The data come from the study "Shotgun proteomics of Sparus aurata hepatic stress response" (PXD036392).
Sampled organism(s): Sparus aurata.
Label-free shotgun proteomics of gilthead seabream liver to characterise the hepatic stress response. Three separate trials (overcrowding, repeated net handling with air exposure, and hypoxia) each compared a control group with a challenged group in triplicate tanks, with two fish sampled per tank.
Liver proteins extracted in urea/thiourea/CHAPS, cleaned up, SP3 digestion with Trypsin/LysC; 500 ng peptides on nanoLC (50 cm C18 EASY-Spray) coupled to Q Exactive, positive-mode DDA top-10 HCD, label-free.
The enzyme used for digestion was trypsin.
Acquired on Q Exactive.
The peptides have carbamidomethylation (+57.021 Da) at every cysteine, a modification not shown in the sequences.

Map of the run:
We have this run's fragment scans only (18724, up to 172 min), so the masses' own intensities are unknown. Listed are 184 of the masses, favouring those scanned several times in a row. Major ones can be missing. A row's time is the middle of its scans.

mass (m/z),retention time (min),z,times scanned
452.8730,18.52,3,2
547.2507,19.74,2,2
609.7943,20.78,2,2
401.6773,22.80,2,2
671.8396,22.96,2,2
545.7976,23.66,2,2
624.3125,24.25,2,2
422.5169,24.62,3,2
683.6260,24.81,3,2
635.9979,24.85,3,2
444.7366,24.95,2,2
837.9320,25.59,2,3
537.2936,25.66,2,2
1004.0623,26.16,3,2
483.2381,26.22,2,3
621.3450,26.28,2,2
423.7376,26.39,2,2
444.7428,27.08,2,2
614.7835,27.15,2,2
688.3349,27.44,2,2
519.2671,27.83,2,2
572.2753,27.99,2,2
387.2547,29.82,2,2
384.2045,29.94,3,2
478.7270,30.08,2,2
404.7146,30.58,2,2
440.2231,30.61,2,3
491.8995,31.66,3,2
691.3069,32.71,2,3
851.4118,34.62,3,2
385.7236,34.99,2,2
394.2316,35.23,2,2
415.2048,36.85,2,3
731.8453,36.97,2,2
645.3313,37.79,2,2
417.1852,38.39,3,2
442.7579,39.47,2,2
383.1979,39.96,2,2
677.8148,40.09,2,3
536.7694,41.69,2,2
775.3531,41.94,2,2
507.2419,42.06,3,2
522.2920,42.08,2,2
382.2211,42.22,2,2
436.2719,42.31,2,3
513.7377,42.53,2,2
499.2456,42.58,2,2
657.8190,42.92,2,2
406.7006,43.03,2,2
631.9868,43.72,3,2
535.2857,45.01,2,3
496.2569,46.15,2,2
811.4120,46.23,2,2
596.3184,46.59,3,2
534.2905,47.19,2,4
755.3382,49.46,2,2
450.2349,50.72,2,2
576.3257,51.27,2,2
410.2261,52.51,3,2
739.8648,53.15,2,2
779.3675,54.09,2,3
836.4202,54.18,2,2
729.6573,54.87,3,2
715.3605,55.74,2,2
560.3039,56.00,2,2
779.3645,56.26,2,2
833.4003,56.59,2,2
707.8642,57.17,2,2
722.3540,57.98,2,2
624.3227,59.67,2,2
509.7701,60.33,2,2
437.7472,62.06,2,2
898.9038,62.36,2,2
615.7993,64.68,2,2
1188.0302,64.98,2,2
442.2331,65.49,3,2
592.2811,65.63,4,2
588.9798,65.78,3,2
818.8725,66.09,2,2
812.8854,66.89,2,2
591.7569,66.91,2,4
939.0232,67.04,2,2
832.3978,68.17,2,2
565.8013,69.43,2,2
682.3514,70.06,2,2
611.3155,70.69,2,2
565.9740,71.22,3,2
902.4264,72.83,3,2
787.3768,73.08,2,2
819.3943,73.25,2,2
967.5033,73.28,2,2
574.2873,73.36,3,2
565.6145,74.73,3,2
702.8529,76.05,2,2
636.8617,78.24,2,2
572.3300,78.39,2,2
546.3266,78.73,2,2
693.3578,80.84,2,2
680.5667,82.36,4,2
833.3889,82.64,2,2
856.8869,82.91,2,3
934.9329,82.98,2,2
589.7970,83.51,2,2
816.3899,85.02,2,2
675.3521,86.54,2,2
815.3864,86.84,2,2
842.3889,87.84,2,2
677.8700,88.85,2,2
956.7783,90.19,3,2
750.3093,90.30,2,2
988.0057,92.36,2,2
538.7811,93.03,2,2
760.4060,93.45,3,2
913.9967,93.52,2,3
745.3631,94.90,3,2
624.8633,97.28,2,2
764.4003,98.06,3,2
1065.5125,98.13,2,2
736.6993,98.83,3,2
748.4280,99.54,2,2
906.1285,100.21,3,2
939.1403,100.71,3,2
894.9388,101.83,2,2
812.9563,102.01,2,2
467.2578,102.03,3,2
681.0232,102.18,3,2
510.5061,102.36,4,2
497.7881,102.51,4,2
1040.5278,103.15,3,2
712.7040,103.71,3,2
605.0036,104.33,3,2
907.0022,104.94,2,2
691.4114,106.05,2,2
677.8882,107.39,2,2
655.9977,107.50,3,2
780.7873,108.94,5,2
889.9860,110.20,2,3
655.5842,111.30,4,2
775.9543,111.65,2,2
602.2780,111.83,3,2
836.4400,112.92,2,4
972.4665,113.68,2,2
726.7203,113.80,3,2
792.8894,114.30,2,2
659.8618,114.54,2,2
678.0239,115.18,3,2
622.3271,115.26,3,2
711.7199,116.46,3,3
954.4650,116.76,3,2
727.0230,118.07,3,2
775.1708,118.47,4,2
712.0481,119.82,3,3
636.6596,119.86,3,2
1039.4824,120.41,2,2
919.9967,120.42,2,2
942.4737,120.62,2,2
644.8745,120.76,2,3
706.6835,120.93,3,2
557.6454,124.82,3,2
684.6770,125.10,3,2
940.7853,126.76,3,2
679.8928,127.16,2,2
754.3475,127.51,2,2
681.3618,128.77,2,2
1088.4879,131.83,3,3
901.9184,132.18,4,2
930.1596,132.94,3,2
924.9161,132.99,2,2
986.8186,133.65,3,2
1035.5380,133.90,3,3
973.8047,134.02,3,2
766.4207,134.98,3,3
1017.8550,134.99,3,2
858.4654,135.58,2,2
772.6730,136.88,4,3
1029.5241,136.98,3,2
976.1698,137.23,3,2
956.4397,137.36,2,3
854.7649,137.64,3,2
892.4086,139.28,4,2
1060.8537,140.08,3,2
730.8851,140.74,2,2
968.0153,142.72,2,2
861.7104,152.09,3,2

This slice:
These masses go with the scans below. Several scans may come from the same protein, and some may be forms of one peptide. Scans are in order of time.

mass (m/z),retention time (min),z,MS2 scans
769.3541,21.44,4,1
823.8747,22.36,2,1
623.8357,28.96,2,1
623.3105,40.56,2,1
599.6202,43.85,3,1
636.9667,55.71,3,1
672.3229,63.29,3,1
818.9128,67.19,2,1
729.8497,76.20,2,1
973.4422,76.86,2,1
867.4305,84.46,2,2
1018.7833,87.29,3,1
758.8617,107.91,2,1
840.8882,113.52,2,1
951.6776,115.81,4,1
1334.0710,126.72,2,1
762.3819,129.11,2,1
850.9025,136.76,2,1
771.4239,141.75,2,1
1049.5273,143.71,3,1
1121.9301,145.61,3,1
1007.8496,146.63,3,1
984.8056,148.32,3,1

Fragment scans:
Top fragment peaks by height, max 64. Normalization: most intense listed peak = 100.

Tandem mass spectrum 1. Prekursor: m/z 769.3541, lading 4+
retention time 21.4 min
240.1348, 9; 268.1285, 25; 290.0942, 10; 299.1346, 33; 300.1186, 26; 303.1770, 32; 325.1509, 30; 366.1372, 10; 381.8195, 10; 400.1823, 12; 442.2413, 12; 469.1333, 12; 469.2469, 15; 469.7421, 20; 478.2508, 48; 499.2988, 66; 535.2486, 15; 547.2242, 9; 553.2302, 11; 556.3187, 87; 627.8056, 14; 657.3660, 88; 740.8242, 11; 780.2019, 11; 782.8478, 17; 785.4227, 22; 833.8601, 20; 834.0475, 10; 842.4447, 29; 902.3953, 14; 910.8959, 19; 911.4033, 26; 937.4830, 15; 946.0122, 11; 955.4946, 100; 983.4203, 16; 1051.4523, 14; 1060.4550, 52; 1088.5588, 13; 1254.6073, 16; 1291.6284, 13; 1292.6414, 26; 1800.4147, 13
Candidate: GPP[Oxidation]GP[Oxidation]PGP[Oxidation]PGSQGHTGHAGEP[Oxidation]GEP[Oxidation]GQTGPVGAR (long shot, 10%); GP[Oxidation]PGPP[Oxidation]GP[Oxidation]PGSQGHTGHAGEP[Oxidation]GEP[Oxidation]GQTGPVGAR (long shot, 10%); GP[Oxidation]PGP[Oxidation]PGPP[Oxidation]GSQGHTGHAGEP[Oxidation]GEP[Oxidation]GQTGPVGAR (long shot, 10%); GP[Oxidation]PGP[Oxidation]P[Oxidation]GPPGSQGHTGHAGEP[Oxidation]GEP[Oxidation]GQTGPVGAR (long shot, 5%); another sequence or form (likely, 65%)
Too few site-determining ions to place the modification firmly.
Interpreted peaks (first sequence): [(303.1770, "y3+ +GAR"), (499.2988, "y5+ +PV"), (556.3187, "y6+ +G"), (657.3660, "y7+ +T"), (785.4227, "y8+ +Q"), (842.4447, "y9+ +G"), (955.4946, "y10+ +P[Oxidation]"), (478.2508, "y10++"), (1254.6073, "y13+ +P[Oxidation]GE"), (627.8056, "y13++"), (268.1285, "b3+ +GPP[Oxidation]"), (325.1509, "b4+ +G"), (535.2486, "b6+ +P[Oxidation]P"), (910.8959, "b20++"), (1060.4550, "b23++ +P[Oxidation]GE"), (937.4830, "y10-H2O+"), (469.2469, "y10-H2O++"), (469.7421, "y10-NH3++"), (1051.4523, "b23-H2O++"), (240.1348, "a3+"), (299.1346, "int. P[Oxidation]GQ"), (300.1186, "int. GEP[Oxidation]"), (400.1823, "int. P[Oxidation]GQT"), (911.4033, "b20++ iso1")]

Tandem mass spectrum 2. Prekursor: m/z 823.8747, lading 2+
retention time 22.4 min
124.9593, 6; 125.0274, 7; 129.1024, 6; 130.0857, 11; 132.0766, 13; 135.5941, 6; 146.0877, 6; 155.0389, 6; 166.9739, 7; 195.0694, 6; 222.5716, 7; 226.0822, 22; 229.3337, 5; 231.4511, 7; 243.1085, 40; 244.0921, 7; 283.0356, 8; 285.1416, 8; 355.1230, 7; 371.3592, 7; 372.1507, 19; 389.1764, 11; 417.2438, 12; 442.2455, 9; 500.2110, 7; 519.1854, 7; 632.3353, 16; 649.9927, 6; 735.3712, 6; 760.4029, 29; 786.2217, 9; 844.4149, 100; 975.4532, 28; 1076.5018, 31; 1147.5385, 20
Candidate: NQEQATMPDNTAAQK (near certain, 99%)
Interpreted peaks: [(417.2438, "y4+"), (632.3353, "y6+ +NT"), (844.4149, "y8+ +PD"), (975.4532, "y9+ +M"), (1076.5018, "y10+ +T"), (1147.5385, "y11+ +A"), (243.1085, "b2+ +NQ"), (372.1507, "b3+ +E"), (500.2110, "b4+ +Q"), (129.1024, "y1-H2O+"), (130.0857, "y1-NH3+"), (226.0822, "b2-NH3+"), (355.1230, "b3-NH3+")]

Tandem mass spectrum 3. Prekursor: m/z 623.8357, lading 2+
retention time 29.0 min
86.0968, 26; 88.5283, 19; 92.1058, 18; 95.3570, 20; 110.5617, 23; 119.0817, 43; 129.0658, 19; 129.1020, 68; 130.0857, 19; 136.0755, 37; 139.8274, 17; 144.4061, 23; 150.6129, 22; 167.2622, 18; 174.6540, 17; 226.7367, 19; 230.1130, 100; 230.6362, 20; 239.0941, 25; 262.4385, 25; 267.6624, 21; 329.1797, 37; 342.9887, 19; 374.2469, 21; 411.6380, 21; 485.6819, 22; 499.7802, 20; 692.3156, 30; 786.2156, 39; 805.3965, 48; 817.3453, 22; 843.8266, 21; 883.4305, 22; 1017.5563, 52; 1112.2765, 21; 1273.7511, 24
Candidate: TQVILSQSQDK (very likely, 90%)
Interpreted peaks: [(692.3156, "y6+"), (805.3965, "y7+ +L"), (1017.5563, "y9+ +VI"), (230.1130, "b2+ +TQ"), (329.1797, "b3+ +V"), (129.1020, "y1-H2O+"), (130.0857, "y1-NH3+"), (86.0968, "imm L/I")]

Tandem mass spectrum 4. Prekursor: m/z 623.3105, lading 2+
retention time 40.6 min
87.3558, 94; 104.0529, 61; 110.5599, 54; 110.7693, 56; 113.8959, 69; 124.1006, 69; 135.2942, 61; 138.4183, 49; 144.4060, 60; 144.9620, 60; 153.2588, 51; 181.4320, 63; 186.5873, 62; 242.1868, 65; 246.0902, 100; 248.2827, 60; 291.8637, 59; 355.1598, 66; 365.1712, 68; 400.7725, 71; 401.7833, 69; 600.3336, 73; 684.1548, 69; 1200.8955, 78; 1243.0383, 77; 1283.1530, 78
Candidate: MNLASEPQEVK (toss-up, 60%); another sequence or form (toss-up, 40%)
Interpreted peaks: [(600.3336, "y5+"), (246.0902, "b2+ +MN"), (104.0529, "imm M")]

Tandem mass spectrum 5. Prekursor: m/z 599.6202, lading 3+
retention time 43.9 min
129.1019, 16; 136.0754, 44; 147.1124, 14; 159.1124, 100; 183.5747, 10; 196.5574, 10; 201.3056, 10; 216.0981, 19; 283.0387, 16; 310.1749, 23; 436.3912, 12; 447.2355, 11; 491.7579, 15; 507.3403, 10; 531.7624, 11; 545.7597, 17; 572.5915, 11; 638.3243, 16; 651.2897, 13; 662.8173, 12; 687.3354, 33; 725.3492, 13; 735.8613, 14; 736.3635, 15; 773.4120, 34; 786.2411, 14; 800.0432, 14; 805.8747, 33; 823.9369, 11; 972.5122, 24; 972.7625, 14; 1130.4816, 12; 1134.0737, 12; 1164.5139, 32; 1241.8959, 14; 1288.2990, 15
Candidate: SVYGDDREDVTLHYK (very likely, 90%)
Interpreted peaks: [(147.1124, "y1+ +K"), (310.1749, "y2+ +Y"), (447.2355, "y3+ +H"), (638.3243, "y10++"), (805.8747, "y13++ +YGD"), (129.1019, "y1-H2O+"), (159.1124, "a2+"), (136.0754, "imm Y")]

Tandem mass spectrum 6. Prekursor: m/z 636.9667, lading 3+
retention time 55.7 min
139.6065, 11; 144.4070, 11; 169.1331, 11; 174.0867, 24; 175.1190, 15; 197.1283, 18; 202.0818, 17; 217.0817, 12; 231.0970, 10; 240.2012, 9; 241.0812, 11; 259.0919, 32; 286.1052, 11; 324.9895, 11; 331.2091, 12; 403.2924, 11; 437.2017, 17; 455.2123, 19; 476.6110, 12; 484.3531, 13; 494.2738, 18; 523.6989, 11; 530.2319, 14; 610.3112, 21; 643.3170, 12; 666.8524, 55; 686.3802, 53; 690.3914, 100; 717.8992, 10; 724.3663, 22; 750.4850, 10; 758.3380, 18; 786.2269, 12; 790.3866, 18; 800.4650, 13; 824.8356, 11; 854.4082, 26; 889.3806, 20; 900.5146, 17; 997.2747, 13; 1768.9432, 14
Candidate: NSEMDIGNRSDPVYVGR (near certain, 99%)
Interpreted peaks: [(175.1190, "y1+ +R"), (331.2091, "y3+ +VG"), (494.2738, "y4+ +Y"), (690.3914, "y6+ +PV"), (610.3112, "y11++"), (666.8524, "y12++ +I"), (724.3663, "y13++ +D"), (854.4082, "y15++ +EM"), (202.0818, "b2+ +NS"), (174.0867, "a2+"), (169.1331, "int. PV-CO"), (197.1283, "int. PV"), (217.0817, "int. SE")]

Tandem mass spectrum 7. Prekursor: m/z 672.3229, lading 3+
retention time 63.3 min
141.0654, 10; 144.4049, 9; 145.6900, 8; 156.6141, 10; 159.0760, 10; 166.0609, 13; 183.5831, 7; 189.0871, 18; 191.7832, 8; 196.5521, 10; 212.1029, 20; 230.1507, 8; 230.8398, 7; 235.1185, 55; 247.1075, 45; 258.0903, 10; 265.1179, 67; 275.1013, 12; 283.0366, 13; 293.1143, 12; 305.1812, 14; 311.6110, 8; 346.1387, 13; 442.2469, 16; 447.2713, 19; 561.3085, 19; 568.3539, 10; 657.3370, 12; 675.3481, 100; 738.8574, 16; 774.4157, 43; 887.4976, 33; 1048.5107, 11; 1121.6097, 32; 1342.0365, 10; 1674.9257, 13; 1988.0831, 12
Candidate: EYAGTQEDPHIVPCIGTK (very likely, 90%)
Interpreted peaks: [(305.1812, "y3+ +GTK"), (675.3481, "y6+ +PCI"), (774.4157, "y7+ +V"), (887.4976, "y8+ +I"), (1121.6097, "y10+ +PH"), (561.3085, "y10++"), (293.1143, "b2+ +EY"), (230.1507, "y2-H2O+"), (657.3370, "y6-H2O+"), (738.8574, "y13-NH3++"), (275.1013, "b2-H2O+"), (346.1387, "b3-H2O+"), (265.1179, "a2+"), (141.0654, "int. GT-H2O"), (159.0760, "int. GT"), (235.1185, "int. PH"), (258.0903, "int. PC"), (447.2713, "int. PHIV")]

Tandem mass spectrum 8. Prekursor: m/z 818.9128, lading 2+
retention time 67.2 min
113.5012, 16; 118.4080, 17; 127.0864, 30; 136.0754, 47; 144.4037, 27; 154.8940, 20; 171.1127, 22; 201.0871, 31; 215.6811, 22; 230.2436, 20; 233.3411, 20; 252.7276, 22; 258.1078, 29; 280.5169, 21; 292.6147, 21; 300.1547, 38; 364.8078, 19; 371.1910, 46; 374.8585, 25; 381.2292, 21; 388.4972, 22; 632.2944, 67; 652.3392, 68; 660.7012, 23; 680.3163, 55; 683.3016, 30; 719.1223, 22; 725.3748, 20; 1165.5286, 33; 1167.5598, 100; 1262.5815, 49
Candidate: LGEAVGSVLQSCTTSK (very likely, 90%)
Interpreted peaks: [(683.3016, "y6+"), (1167.5598, "y11+"), (171.1127, "b2+ +LG"), (300.1547, "b3+ +E"), (371.1910, "b4+ +A"), (258.1078, "int. GEA")]

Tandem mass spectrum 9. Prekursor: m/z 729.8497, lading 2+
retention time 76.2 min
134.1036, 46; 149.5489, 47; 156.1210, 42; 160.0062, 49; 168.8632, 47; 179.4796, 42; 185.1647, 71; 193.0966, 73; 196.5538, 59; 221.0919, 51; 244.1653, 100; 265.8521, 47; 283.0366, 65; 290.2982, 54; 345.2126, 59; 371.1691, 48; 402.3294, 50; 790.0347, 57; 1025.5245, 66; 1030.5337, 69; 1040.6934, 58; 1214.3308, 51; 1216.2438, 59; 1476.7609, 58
Candidate: GYTVCADAYLTPK (very likely, 90%)
Interpreted peaks: [(244.1653, "y2+ +PK"), (345.2126, "y3+ +T"), (221.0919, "b2+ +GY"), (193.0966, "a2+")]

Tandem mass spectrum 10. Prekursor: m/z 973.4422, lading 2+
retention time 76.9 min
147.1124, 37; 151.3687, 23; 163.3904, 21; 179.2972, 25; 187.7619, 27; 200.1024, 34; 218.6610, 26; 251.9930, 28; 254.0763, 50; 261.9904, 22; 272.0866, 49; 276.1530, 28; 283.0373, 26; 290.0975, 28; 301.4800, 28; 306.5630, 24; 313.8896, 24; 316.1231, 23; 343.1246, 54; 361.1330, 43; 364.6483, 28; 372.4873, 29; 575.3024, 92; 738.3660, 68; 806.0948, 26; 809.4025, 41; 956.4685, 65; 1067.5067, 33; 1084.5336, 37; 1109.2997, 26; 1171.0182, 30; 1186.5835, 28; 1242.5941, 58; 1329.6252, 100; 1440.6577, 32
Candidate: DSSAQQSGTQFAYGELEK (near certain, 99%)
Interpreted peaks: [(147.1124, "y1+ +K"), (276.1530, "y2+ +E"), (575.3024, "y5+ +GEL"), (738.3660, "y6+ +Y"), (809.4025, "y7+ +A"), (956.4685, "y8+ +F"), (1084.5336, "y9+ +Q"), (1242.5941, "y11+ +GT"), (1329.6252, "y12+ +S"), (290.0975, "b3+ +DSS"), (361.1330, "b4+ +A"), (1067.5067, "y9-NH3+"), (1440.6577, "y13-NH3+"), (272.0866, "b3-H2O+"), (343.1246, "b4-H2O+"), (200.1024, "int. AQ")]

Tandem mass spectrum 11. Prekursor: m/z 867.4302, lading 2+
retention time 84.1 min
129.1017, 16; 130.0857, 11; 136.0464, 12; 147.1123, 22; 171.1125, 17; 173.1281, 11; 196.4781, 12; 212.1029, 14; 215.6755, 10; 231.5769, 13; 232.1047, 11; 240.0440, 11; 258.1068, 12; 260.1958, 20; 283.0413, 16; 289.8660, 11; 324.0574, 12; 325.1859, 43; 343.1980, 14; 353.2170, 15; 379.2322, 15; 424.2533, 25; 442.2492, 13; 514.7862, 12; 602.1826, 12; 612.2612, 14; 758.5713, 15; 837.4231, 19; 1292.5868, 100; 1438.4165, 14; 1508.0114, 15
Candidate: LGATVPDQDGVCQFVK (very likely, 90%)
Interpreted peaks: [(147.1123, "y1+ +K"), (837.4231, "y7+"), (1292.5868, "y11+"), (171.1125, "b2+ +LG"), (343.1980, "b4+ +AT"), (129.1017, "y1-H2O+"), (130.0857, "y1-NH3+"), (325.1859, "b4-H2O+"), (424.2533, "b5-H2O+"), (612.2612, "int. PDQDGV")]

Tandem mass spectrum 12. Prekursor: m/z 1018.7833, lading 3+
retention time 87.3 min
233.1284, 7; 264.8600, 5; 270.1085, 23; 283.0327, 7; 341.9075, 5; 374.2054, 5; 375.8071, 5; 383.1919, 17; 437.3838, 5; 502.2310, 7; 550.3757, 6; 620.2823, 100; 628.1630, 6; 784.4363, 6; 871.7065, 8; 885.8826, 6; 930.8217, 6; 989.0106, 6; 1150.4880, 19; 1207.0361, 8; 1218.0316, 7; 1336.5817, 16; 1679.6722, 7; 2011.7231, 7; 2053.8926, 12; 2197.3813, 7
Candidate: LPGDPYLEDDVAYNSEAERNADPCTSR (toss-up, 60%); another sequence or form (toss-up, 40%)
Interpreted peaks: [(620.2823, "y5+"), (1336.5817, "y23++"), (383.1919, "b4+"), (1218.0316, "b22++"), (270.1085, "int. PGD"), (374.2054, "int. PYL")]

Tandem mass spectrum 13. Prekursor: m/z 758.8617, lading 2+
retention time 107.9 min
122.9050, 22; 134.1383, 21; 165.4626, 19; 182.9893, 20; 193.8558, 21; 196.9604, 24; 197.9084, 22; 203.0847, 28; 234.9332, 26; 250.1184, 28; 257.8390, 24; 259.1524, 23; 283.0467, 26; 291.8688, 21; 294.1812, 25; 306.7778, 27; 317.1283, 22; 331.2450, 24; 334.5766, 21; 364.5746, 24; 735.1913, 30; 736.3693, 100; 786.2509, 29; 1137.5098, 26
Candidate: MANYSTIPVMDFK (very likely, 90%)
Interpreted peaks: [(294.1812, "y2+ +FK"), (736.3693, "y6+"), (203.0847, "b2+ +MA"), (317.1283, "b3+ +N")]

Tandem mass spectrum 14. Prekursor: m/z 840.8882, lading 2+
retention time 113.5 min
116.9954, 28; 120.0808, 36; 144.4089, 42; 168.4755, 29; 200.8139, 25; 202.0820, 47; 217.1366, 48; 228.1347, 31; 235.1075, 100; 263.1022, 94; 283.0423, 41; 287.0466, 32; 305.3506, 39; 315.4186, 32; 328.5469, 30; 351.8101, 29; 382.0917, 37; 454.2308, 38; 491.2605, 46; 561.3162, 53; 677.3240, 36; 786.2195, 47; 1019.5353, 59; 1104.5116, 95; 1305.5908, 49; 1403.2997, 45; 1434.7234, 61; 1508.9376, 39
Candidate: DFLNSPMAQADWSAK (very likely, 90%)
Interpreted peaks: [(491.2605, "y4+"), (677.3240, "y6+ +AD"), (1104.5116, "y10+"), (1305.5908, "y12+ +NS"), (263.1022, "b2+ +DF"), (235.1075, "a2+"), (120.0808, "imm F")]

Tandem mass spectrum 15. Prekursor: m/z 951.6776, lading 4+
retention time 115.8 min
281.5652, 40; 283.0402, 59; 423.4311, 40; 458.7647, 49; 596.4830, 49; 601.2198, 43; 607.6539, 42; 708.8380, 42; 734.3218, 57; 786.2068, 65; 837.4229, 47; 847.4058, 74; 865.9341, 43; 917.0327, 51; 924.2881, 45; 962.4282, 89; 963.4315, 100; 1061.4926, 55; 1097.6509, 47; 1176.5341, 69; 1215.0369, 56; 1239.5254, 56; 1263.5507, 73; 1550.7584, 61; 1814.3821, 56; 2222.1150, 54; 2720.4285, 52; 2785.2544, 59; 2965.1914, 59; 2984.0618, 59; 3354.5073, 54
Candidate: IHTVEAWDGKDGQLPEEEDYDLSDVDLDDDLEK (very likely, 90%)
Interpreted peaks: [(734.3218, "y6+"), (847.4058, "y7+ +L"), (962.4282, "y8+ +D"), (1061.4926, "y9+ +V"), (1176.5341, "y10+ +D"), (1263.5507, "y11+ +S"), (837.4229, "b7+"), (1550.7584, "b14+"), (1239.5254, "y21-NH3++"), (963.4315, "y8+ iso1")]

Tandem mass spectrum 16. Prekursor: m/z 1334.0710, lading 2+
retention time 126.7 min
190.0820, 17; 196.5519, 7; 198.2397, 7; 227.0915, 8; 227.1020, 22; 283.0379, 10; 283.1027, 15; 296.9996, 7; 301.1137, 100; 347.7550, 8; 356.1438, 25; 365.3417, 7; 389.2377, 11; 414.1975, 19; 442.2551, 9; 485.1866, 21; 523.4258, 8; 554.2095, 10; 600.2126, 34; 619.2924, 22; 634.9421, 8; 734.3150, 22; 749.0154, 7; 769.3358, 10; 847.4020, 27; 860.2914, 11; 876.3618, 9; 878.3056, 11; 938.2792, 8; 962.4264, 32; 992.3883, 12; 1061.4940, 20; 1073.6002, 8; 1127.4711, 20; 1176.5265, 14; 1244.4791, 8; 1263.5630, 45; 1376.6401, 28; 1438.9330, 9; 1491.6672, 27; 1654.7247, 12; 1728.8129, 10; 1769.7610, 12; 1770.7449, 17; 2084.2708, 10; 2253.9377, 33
Relative to scan 15, the neutral mass is about 1136.55 Da lighter. Shared peaks include that scan's y6+, y7+, y8+, y9+, y10+ and y11+. Shifted by that mass: that scan's b14+ to 414.1975 (b4+ here).
Candidate: DGQLPEEEDYDLSDVDLDDDLEK (near certain, 99%)
Interpreted peaks: [(389.2377, "y3+ +LEK"), (619.2924, "y5+ +DD"), (734.3150, "y6+ +D"), (847.4020, "y7+ +L"), (962.4264, "y8+ +D"), (1061.4940, "y9+ +V"), (1176.5265, "y10+ +D"), (1263.5630, "y11+ +S"), (1376.6401, "y12+ +L"), (1491.6672, "y13+ +D"), (1654.7247, "y14+ +Y"), (1769.7610, "y15+ +D"), (2253.9377, "y19+"), (1127.4711, "y19++"), (301.1137, "b3+ +DGQ"), (414.1975, "b4+ +L"), (769.3358, "b7+ +PEE"), (283.1027, "b3-H2O+"), (227.1020, "int. PE"), (356.1438, "int. PEE"), (485.1866, "int. PEEE"), (600.2126, "int. PEEED")]

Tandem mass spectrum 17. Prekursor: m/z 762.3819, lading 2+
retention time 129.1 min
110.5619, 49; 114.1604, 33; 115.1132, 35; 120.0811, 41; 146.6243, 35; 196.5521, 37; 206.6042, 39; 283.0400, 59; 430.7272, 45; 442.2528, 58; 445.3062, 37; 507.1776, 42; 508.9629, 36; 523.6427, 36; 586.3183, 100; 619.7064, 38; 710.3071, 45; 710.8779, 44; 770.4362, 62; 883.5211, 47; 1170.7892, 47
Candidate: NTFM[Oxidation]MIALPNLDK (toss-up, 55%); NTFMM[Oxidation]IALPNLDK (long shot, 35%)
Too few site-determining ions to place the modification firmly.
Interpreted peaks (first sequence): [(586.3183, "y5+"), (770.4362, "y7+ +AL"), (883.5211, "y8+ +I"), (120.0811, "imm F")]

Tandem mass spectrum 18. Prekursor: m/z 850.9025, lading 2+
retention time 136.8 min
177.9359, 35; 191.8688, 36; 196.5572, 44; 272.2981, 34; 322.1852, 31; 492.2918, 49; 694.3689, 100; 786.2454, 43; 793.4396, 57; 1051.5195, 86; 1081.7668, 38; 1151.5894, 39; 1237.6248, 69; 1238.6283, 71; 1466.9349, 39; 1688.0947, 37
Candidate: STSGMSVEEVAMGFIR (very likely, 90%)
Interpreted peaks: [(492.2918, "y4+"), (694.3689, "y6+ +AM"), (793.4396, "y7+ +V"), (1051.5195, "y9+ +EE"), (1237.6248, "y11+ +SV"), (1238.6283, "y11+ iso1")]

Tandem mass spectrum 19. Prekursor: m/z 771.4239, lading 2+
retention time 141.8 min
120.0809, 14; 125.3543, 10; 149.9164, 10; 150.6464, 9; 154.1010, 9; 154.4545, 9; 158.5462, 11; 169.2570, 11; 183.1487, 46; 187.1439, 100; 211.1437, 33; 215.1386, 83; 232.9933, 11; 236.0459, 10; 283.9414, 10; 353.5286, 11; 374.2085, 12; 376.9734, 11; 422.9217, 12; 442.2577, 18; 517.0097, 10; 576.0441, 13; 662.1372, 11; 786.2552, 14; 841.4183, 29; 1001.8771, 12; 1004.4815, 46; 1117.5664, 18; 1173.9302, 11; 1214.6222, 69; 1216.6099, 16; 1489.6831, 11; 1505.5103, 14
Candidate: TIIPLYTMVTFSR (very likely, 90%)
Interpreted peaks: [(841.4183, "y7+"), (1004.4815, "y8+ +Y"), (1117.5664, "y9+ +L"), (1214.6222, "y10+ +P"), (215.1386, "b2+ +TI"), (187.1439, "a2+"), (183.1487, "int. IP-CO"), (211.1437, "int. IP"), (374.2085, "int. PLY"), (120.0809, "imm F")]

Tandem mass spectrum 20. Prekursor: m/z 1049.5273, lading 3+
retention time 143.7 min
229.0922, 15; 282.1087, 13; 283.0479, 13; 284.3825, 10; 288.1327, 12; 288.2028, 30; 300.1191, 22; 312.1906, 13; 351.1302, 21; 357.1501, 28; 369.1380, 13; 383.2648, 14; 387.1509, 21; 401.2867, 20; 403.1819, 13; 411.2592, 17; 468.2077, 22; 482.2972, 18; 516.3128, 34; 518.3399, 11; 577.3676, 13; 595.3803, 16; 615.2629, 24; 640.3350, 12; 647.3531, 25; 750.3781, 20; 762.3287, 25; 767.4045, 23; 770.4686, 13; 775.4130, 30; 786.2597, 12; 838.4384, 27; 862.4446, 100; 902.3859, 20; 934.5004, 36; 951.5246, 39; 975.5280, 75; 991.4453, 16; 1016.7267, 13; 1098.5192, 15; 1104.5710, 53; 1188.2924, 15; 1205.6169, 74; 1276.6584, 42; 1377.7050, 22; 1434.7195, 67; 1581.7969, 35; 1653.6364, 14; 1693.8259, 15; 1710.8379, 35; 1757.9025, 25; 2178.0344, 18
Candidate: NNQPTLVAIPDSSVEFGTATEISQMDIIR (near certain, 99%)
Interpreted peaks: [(288.2028, "y2+ +IR"), (401.2867, "y3+ +I"), (516.3128, "y4+ +D"), (647.3531, "y5+ +M"), (775.4130, "y6+ +Q"), (862.4446, "y7+ +S"), (975.5280, "y8+ +I"), (1104.5710, "y9+ +E"), (1205.6169, "y10+ +T"), (1276.6584, "y11+ +A"), (1377.7050, "y12+ +T"), (1434.7195, "y13+ +G"), (1581.7969, "y14+ +F"), (1710.8379, "y15+ +E"), (1098.5192, "y20++"), (229.0922, "b2+ +NN"), (357.1501, "b3+ +Q"), (767.4045, "b7+"), (838.4384, "b8+ +A"), (951.5246, "b9+ +I"), (2178.0344, "y20-H2O+"), (750.3781, "b7-NH3+"), (934.5004, "b9-NH3+"), (282.1087, "int. PDS-H2O"), (300.1191, "int. PDS"), (312.1906, "int. PTL"), (387.1509, "int. PDSS"), (403.1819, "int. SSVE"), (411.2592, "int. PTLV"), (482.2972, "int. PTLVA"), (595.3803, "int. PTLVAI"), (615.2629, "int. PDSSVE")]

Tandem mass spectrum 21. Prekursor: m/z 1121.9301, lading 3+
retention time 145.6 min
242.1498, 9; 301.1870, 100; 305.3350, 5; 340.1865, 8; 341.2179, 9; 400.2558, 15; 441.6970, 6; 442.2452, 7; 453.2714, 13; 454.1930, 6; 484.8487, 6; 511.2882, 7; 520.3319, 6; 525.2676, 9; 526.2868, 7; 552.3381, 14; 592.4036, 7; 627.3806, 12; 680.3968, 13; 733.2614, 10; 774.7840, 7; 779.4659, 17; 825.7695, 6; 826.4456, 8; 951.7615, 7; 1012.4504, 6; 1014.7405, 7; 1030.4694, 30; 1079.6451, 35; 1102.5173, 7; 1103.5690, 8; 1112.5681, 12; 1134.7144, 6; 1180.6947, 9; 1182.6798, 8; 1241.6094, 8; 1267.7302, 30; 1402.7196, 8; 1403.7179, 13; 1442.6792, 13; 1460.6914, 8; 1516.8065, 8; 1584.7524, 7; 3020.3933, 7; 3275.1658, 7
Candidate: ALLDTSGENEPIMAVSNIQLSTPELLVQVPGK (very likely, 90%)
Interpreted peaks: [(301.1870, "y3+ +PGK"), (400.2558, "y4+ +V"), (627.3806, "y6+ +VQ"), (1079.6451, "y10+"), (1180.6947, "y11+ +T"), (1267.7302, "y12+ +S"), (1030.4694, "b10+"), (1442.6792, "b14+"), (511.2882, "y5-NH3+"), (1012.4504, "b10-H2O+"), (242.1498, "int. IQ"), (340.1865, "int. EPI"), (341.2179, "int. LVQ"), (453.2714, "int. PELL"), (552.3381, "int. PELLV"), (680.3968, "int. PELLVQ")]

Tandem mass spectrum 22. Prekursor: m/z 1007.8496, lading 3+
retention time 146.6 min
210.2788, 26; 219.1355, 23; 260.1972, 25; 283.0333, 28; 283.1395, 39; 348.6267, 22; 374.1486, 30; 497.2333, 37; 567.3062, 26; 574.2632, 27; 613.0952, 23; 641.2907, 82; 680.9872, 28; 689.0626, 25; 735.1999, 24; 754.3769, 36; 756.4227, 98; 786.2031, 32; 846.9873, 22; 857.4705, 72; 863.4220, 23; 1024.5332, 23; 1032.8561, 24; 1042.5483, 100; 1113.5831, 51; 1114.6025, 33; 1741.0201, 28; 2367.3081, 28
Candidate: VNCLSPGNVLTPLWEDLAGQTPDAAAAIK (very likely, 90%)
Interpreted peaks: [(260.1972, "y2+ +IK"), (756.4227, "y8+"), (857.4705, "y9+ +T"), (1042.5483, "y11+ +GQ"), (1113.5831, "y12+ +A"), (374.1486, "b3+ +VNC"), (574.2632, "b5+ +LS"), (1024.5332, "y11-H2O+"), (497.2333, "int. PDAAAA"), (641.2907, "int. PLWED"), (754.3769, "int. PLWEDL")]

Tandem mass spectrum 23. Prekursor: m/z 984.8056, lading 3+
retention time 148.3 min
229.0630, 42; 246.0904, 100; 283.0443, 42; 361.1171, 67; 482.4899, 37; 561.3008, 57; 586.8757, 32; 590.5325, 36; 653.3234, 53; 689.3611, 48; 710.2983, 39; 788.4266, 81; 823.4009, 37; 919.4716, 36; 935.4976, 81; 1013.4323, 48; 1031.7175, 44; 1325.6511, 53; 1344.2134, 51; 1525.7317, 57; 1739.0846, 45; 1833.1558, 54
Candidate: NMDPLNDNVTSLLSNSSSQFVQDLWK (very likely, 90%)
Interpreted peaks: [(561.3008, "y4+"), (689.3611, "y5+ +Q"), (788.4266, "y6+ +V"), (935.4976, "y7+ +F"), (1525.7317, "y13+"), (246.0904, "b2+ +NM"), (361.1171, "b3+ +D"), (1013.4323, "b9+"), (229.0630, "b2-NH3+"), (653.3234, "int. PLNDNV")]

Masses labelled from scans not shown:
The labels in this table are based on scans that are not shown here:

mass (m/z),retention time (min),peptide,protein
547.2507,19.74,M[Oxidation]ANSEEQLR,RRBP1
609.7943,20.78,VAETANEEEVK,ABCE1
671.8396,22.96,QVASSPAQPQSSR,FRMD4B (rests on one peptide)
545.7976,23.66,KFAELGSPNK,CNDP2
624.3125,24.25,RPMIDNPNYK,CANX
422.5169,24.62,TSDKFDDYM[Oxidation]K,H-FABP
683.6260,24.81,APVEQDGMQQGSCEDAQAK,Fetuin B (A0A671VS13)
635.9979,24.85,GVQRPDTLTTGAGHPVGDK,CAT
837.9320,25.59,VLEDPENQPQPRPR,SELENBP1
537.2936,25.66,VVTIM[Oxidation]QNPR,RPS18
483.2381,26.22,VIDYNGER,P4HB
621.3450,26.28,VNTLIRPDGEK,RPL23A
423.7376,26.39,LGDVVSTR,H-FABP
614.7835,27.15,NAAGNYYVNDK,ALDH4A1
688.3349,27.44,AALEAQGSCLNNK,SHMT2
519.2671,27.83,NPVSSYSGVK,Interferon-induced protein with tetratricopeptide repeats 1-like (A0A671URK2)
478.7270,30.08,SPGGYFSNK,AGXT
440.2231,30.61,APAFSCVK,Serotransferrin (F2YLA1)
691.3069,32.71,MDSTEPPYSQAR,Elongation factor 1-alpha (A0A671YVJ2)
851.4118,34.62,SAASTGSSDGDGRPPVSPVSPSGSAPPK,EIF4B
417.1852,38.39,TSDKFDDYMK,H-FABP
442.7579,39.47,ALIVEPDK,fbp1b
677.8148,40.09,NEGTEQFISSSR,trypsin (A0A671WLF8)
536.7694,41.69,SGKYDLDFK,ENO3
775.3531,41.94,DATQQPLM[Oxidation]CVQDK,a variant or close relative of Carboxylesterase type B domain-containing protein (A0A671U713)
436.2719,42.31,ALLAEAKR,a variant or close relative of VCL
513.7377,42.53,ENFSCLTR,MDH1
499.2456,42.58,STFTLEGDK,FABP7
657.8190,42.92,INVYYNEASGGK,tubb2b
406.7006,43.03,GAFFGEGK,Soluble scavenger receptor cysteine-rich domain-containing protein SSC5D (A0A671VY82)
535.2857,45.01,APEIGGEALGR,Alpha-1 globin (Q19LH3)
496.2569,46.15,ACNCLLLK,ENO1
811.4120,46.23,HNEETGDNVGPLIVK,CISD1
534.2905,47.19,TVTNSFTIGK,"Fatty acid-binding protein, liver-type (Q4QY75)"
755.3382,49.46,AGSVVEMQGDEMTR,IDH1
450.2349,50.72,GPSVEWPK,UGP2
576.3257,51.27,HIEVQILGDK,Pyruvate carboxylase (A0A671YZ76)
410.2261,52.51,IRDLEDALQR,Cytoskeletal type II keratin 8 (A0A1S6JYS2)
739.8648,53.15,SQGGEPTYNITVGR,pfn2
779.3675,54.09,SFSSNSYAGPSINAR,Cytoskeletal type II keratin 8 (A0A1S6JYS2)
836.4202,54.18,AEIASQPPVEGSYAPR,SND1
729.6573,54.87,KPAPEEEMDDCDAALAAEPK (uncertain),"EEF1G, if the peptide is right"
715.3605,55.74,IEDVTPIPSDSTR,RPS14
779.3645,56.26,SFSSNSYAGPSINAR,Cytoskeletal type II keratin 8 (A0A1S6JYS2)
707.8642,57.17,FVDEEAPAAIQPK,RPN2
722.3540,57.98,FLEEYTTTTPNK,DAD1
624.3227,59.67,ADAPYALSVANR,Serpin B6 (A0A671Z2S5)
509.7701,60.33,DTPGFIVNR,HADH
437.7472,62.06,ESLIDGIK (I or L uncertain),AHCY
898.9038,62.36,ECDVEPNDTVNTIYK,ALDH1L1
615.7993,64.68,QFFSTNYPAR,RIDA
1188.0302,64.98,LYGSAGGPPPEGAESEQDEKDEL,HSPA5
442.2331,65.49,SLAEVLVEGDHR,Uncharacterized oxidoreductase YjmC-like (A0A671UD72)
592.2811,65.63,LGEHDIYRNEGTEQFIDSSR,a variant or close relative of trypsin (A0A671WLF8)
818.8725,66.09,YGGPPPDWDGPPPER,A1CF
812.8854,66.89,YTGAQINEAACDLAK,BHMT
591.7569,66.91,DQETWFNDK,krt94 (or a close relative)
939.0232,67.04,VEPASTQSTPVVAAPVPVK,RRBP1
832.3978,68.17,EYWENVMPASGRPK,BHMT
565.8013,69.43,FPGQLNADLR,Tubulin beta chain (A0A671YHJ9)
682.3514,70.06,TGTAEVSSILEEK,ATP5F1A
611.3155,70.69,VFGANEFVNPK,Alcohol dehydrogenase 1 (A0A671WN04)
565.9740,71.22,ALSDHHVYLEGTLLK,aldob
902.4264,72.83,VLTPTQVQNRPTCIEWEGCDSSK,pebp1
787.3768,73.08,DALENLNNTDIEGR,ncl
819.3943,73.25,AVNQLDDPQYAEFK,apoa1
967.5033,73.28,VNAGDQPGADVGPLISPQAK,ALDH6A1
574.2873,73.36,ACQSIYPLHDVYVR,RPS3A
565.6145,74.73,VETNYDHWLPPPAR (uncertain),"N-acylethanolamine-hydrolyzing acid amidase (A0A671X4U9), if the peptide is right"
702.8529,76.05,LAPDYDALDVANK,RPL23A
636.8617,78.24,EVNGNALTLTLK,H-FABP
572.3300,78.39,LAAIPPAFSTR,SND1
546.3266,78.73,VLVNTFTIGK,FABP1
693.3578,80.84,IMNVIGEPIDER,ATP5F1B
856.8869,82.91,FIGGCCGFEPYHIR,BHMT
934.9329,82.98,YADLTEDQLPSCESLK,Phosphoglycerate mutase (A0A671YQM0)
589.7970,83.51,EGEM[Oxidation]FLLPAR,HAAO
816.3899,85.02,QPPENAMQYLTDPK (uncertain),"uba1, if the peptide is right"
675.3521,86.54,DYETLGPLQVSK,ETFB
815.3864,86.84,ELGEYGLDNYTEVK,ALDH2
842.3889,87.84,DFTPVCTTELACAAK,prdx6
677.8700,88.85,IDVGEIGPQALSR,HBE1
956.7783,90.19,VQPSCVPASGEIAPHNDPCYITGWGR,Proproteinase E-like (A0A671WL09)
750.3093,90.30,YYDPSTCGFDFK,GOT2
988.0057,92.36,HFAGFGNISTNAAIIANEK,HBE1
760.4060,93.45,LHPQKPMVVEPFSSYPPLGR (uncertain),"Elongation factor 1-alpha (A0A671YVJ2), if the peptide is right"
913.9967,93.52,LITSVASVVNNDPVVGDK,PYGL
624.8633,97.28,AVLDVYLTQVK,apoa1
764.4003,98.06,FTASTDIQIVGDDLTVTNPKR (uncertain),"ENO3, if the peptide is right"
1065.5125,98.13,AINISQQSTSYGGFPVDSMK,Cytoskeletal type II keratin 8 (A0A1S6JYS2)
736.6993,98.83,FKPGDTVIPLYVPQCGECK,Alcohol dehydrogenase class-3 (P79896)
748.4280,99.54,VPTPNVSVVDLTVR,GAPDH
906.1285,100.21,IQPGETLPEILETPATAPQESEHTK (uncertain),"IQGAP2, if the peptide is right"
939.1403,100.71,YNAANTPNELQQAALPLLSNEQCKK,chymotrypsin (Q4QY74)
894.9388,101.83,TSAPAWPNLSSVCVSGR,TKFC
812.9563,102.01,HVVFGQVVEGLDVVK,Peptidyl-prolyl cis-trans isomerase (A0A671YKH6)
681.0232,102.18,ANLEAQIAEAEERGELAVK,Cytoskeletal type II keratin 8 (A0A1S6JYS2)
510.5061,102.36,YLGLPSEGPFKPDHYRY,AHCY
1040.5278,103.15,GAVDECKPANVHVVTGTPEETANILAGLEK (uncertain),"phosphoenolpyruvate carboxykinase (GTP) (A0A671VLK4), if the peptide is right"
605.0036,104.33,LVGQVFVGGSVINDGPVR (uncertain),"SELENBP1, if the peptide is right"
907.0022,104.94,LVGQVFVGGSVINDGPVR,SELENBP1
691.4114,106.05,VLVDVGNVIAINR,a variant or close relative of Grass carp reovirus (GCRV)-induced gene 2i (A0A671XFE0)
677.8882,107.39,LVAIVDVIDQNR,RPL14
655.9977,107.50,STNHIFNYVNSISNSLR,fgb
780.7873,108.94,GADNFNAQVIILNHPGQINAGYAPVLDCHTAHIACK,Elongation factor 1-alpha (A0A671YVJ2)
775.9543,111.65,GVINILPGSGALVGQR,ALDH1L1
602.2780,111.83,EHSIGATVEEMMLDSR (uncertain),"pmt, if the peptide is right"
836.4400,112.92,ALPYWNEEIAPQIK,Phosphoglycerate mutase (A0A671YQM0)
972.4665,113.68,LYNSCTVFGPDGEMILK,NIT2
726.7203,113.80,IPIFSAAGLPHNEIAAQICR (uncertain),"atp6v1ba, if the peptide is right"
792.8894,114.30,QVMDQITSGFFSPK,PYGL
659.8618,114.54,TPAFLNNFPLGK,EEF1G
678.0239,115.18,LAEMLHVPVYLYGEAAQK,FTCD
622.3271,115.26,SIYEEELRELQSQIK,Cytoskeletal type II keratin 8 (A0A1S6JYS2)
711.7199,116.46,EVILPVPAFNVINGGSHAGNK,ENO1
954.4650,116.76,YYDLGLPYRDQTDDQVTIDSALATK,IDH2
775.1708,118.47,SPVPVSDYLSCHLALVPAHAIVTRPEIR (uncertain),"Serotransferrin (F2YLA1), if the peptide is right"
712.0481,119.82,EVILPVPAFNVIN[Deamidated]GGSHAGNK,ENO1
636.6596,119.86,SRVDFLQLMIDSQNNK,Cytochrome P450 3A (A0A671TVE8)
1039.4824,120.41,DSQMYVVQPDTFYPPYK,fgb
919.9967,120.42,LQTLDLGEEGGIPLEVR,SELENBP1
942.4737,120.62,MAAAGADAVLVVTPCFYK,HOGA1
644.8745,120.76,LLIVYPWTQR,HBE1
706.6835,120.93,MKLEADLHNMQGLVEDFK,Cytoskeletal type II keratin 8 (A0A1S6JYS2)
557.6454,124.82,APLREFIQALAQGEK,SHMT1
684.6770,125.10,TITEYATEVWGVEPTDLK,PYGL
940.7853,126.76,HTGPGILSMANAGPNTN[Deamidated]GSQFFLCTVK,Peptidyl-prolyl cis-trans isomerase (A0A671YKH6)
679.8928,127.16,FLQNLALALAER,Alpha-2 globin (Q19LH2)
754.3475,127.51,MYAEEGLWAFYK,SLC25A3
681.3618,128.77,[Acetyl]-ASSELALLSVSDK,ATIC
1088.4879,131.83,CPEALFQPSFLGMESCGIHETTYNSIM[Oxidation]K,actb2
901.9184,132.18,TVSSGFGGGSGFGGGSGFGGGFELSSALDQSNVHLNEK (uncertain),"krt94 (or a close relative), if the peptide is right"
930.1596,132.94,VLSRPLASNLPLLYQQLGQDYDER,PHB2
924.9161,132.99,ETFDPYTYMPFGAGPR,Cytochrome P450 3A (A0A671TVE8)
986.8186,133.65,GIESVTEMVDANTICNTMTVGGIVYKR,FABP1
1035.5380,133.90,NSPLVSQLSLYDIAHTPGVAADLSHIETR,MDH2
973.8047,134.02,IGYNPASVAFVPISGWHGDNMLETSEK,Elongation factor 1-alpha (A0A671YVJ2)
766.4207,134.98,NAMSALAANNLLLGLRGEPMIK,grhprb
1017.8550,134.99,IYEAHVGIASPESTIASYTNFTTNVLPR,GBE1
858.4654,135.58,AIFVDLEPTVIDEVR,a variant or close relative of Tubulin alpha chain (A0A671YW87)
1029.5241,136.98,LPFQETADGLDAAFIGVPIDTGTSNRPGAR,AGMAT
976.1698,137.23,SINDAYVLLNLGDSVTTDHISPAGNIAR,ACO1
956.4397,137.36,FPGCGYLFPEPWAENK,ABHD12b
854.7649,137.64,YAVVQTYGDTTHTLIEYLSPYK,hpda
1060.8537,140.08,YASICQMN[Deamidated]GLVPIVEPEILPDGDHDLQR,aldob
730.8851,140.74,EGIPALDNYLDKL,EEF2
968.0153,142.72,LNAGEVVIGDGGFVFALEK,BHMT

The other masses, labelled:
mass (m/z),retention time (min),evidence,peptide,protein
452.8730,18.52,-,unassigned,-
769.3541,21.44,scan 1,GPP[Oxidation]GP[Oxidation]PGP[Oxidation]PGSQGHTGHAGEP[Oxidation]GEP[Oxidation]GQTGPVGAR (only a guess),"COL1A2, if the peptide is right"
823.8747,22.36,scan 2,NQEQATMPDNTAAQK,MYH11
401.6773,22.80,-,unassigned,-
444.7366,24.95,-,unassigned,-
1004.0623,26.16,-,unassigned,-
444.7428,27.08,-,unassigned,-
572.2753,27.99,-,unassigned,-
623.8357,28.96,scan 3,TQVILSQSQDK,GOLGA4
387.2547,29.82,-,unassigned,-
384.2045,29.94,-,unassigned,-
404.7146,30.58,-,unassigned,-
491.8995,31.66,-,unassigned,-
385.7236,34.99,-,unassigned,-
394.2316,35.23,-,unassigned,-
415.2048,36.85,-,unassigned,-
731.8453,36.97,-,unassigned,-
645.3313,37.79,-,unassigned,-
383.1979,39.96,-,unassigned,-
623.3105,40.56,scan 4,MNLASEPQEVK (uncertain),"PDLIM1, if the peptide is right"
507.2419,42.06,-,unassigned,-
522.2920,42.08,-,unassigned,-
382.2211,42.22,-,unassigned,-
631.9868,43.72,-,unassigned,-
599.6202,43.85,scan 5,SVYGDDREDVTLHYK,tgm2l
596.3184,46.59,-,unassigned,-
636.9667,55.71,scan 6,NSEMDIGNRSDPVYVGR,tgm2l
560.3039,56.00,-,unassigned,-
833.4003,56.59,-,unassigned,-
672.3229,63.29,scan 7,EYAGTQEDPHIVPCIGTK,COX5b1
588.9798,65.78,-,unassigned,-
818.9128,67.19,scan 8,LGEAVGSVLQSCTTSK,PHGDH
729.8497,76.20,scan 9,GYTVCADAYLTPK,OPLAH
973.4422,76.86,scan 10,DSSAQQSGTQFAYGELEK,MYH11
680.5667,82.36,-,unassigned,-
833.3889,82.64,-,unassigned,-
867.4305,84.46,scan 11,LGATVPDQDGVCQFVK,RPN2
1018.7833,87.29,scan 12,LPGDPYLEDDVAYNSEAERNADPCTSR (uncertain),"Metalloendopeptidase (A0A671XG76), if the peptide is right"
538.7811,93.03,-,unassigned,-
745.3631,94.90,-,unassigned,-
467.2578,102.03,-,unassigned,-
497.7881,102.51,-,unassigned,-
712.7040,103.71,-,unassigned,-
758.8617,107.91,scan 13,MANYSTIPVMDFK,Sulfotransferase (A0A671VKQ3)
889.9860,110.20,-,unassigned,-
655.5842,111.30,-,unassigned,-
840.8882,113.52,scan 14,DFLNSPMAQADWSAK,MYH11
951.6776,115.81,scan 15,IHTVEAWDGKDGQLPEEEDYDLSDVDLDDDLEK,PDIA6
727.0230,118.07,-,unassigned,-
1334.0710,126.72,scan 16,DGQLPEEEDYDLSDVDLDDDLEK,PDIA6
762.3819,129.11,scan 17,NTFM[Oxidation]MIALPNLDK (site uncertain),KMO
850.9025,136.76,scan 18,STSGMSVEEVAMGFIR,OPLAH
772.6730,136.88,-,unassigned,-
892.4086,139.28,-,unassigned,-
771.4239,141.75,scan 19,TIIPLYTMVTFSR,KMO
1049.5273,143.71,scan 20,NNQPTLVAIPDSSVEFGTATEISQMDIIR,Metalloendopeptidase (A0A671XG76)
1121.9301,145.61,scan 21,ALLDTSGENEPIMAVSNIQLSTPELLVQVPGK,tgm2l
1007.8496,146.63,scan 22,VNCLSPGNVLTPLWEDLAGQTPDAAAAIK,HSD17B14
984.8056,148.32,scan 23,NMDPLNDNVTSLLSNSSSQFVQDLWK,MYH11
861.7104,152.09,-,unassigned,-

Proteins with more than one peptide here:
- Scans 2, 10, 14 and 23: 4 peptides of Myosin, heavy chain 11a, smooth muscle (MYH11, A0A671WGG3). These scans cover residues 18-32, 206-223, 373-387 and 602-627 of its 1943 residues.
- Scans 5, 6 and 21: 3 peptides of protein-glutamine gamma-glutamyltransferase (tgm2l, A0A671VEC6). These scans cover residues 267-283, 493-507 and 629-660 of its 760 residues.
- Scans 9 and 18: 2 peptides of 5-oxoprolinase, ATP-hydrolysing (OPLAH, A0A671WEW8). These scans cover residues 237-249 and 461-476 of its 1307 residues.
- Scans 15 and 16: 2 peptides of Protein disulfide-isomerase A6 (PDIA6, A0A671WDS1). These scans cover residues 411-443 of its 446 residues.
- Scans 17 and 19: 2 peptides of Kynurenine 3-monooxygenase (KMO, A0A671TRG2). These scans cover residues 222-234 and 396-408 of its 471 residues.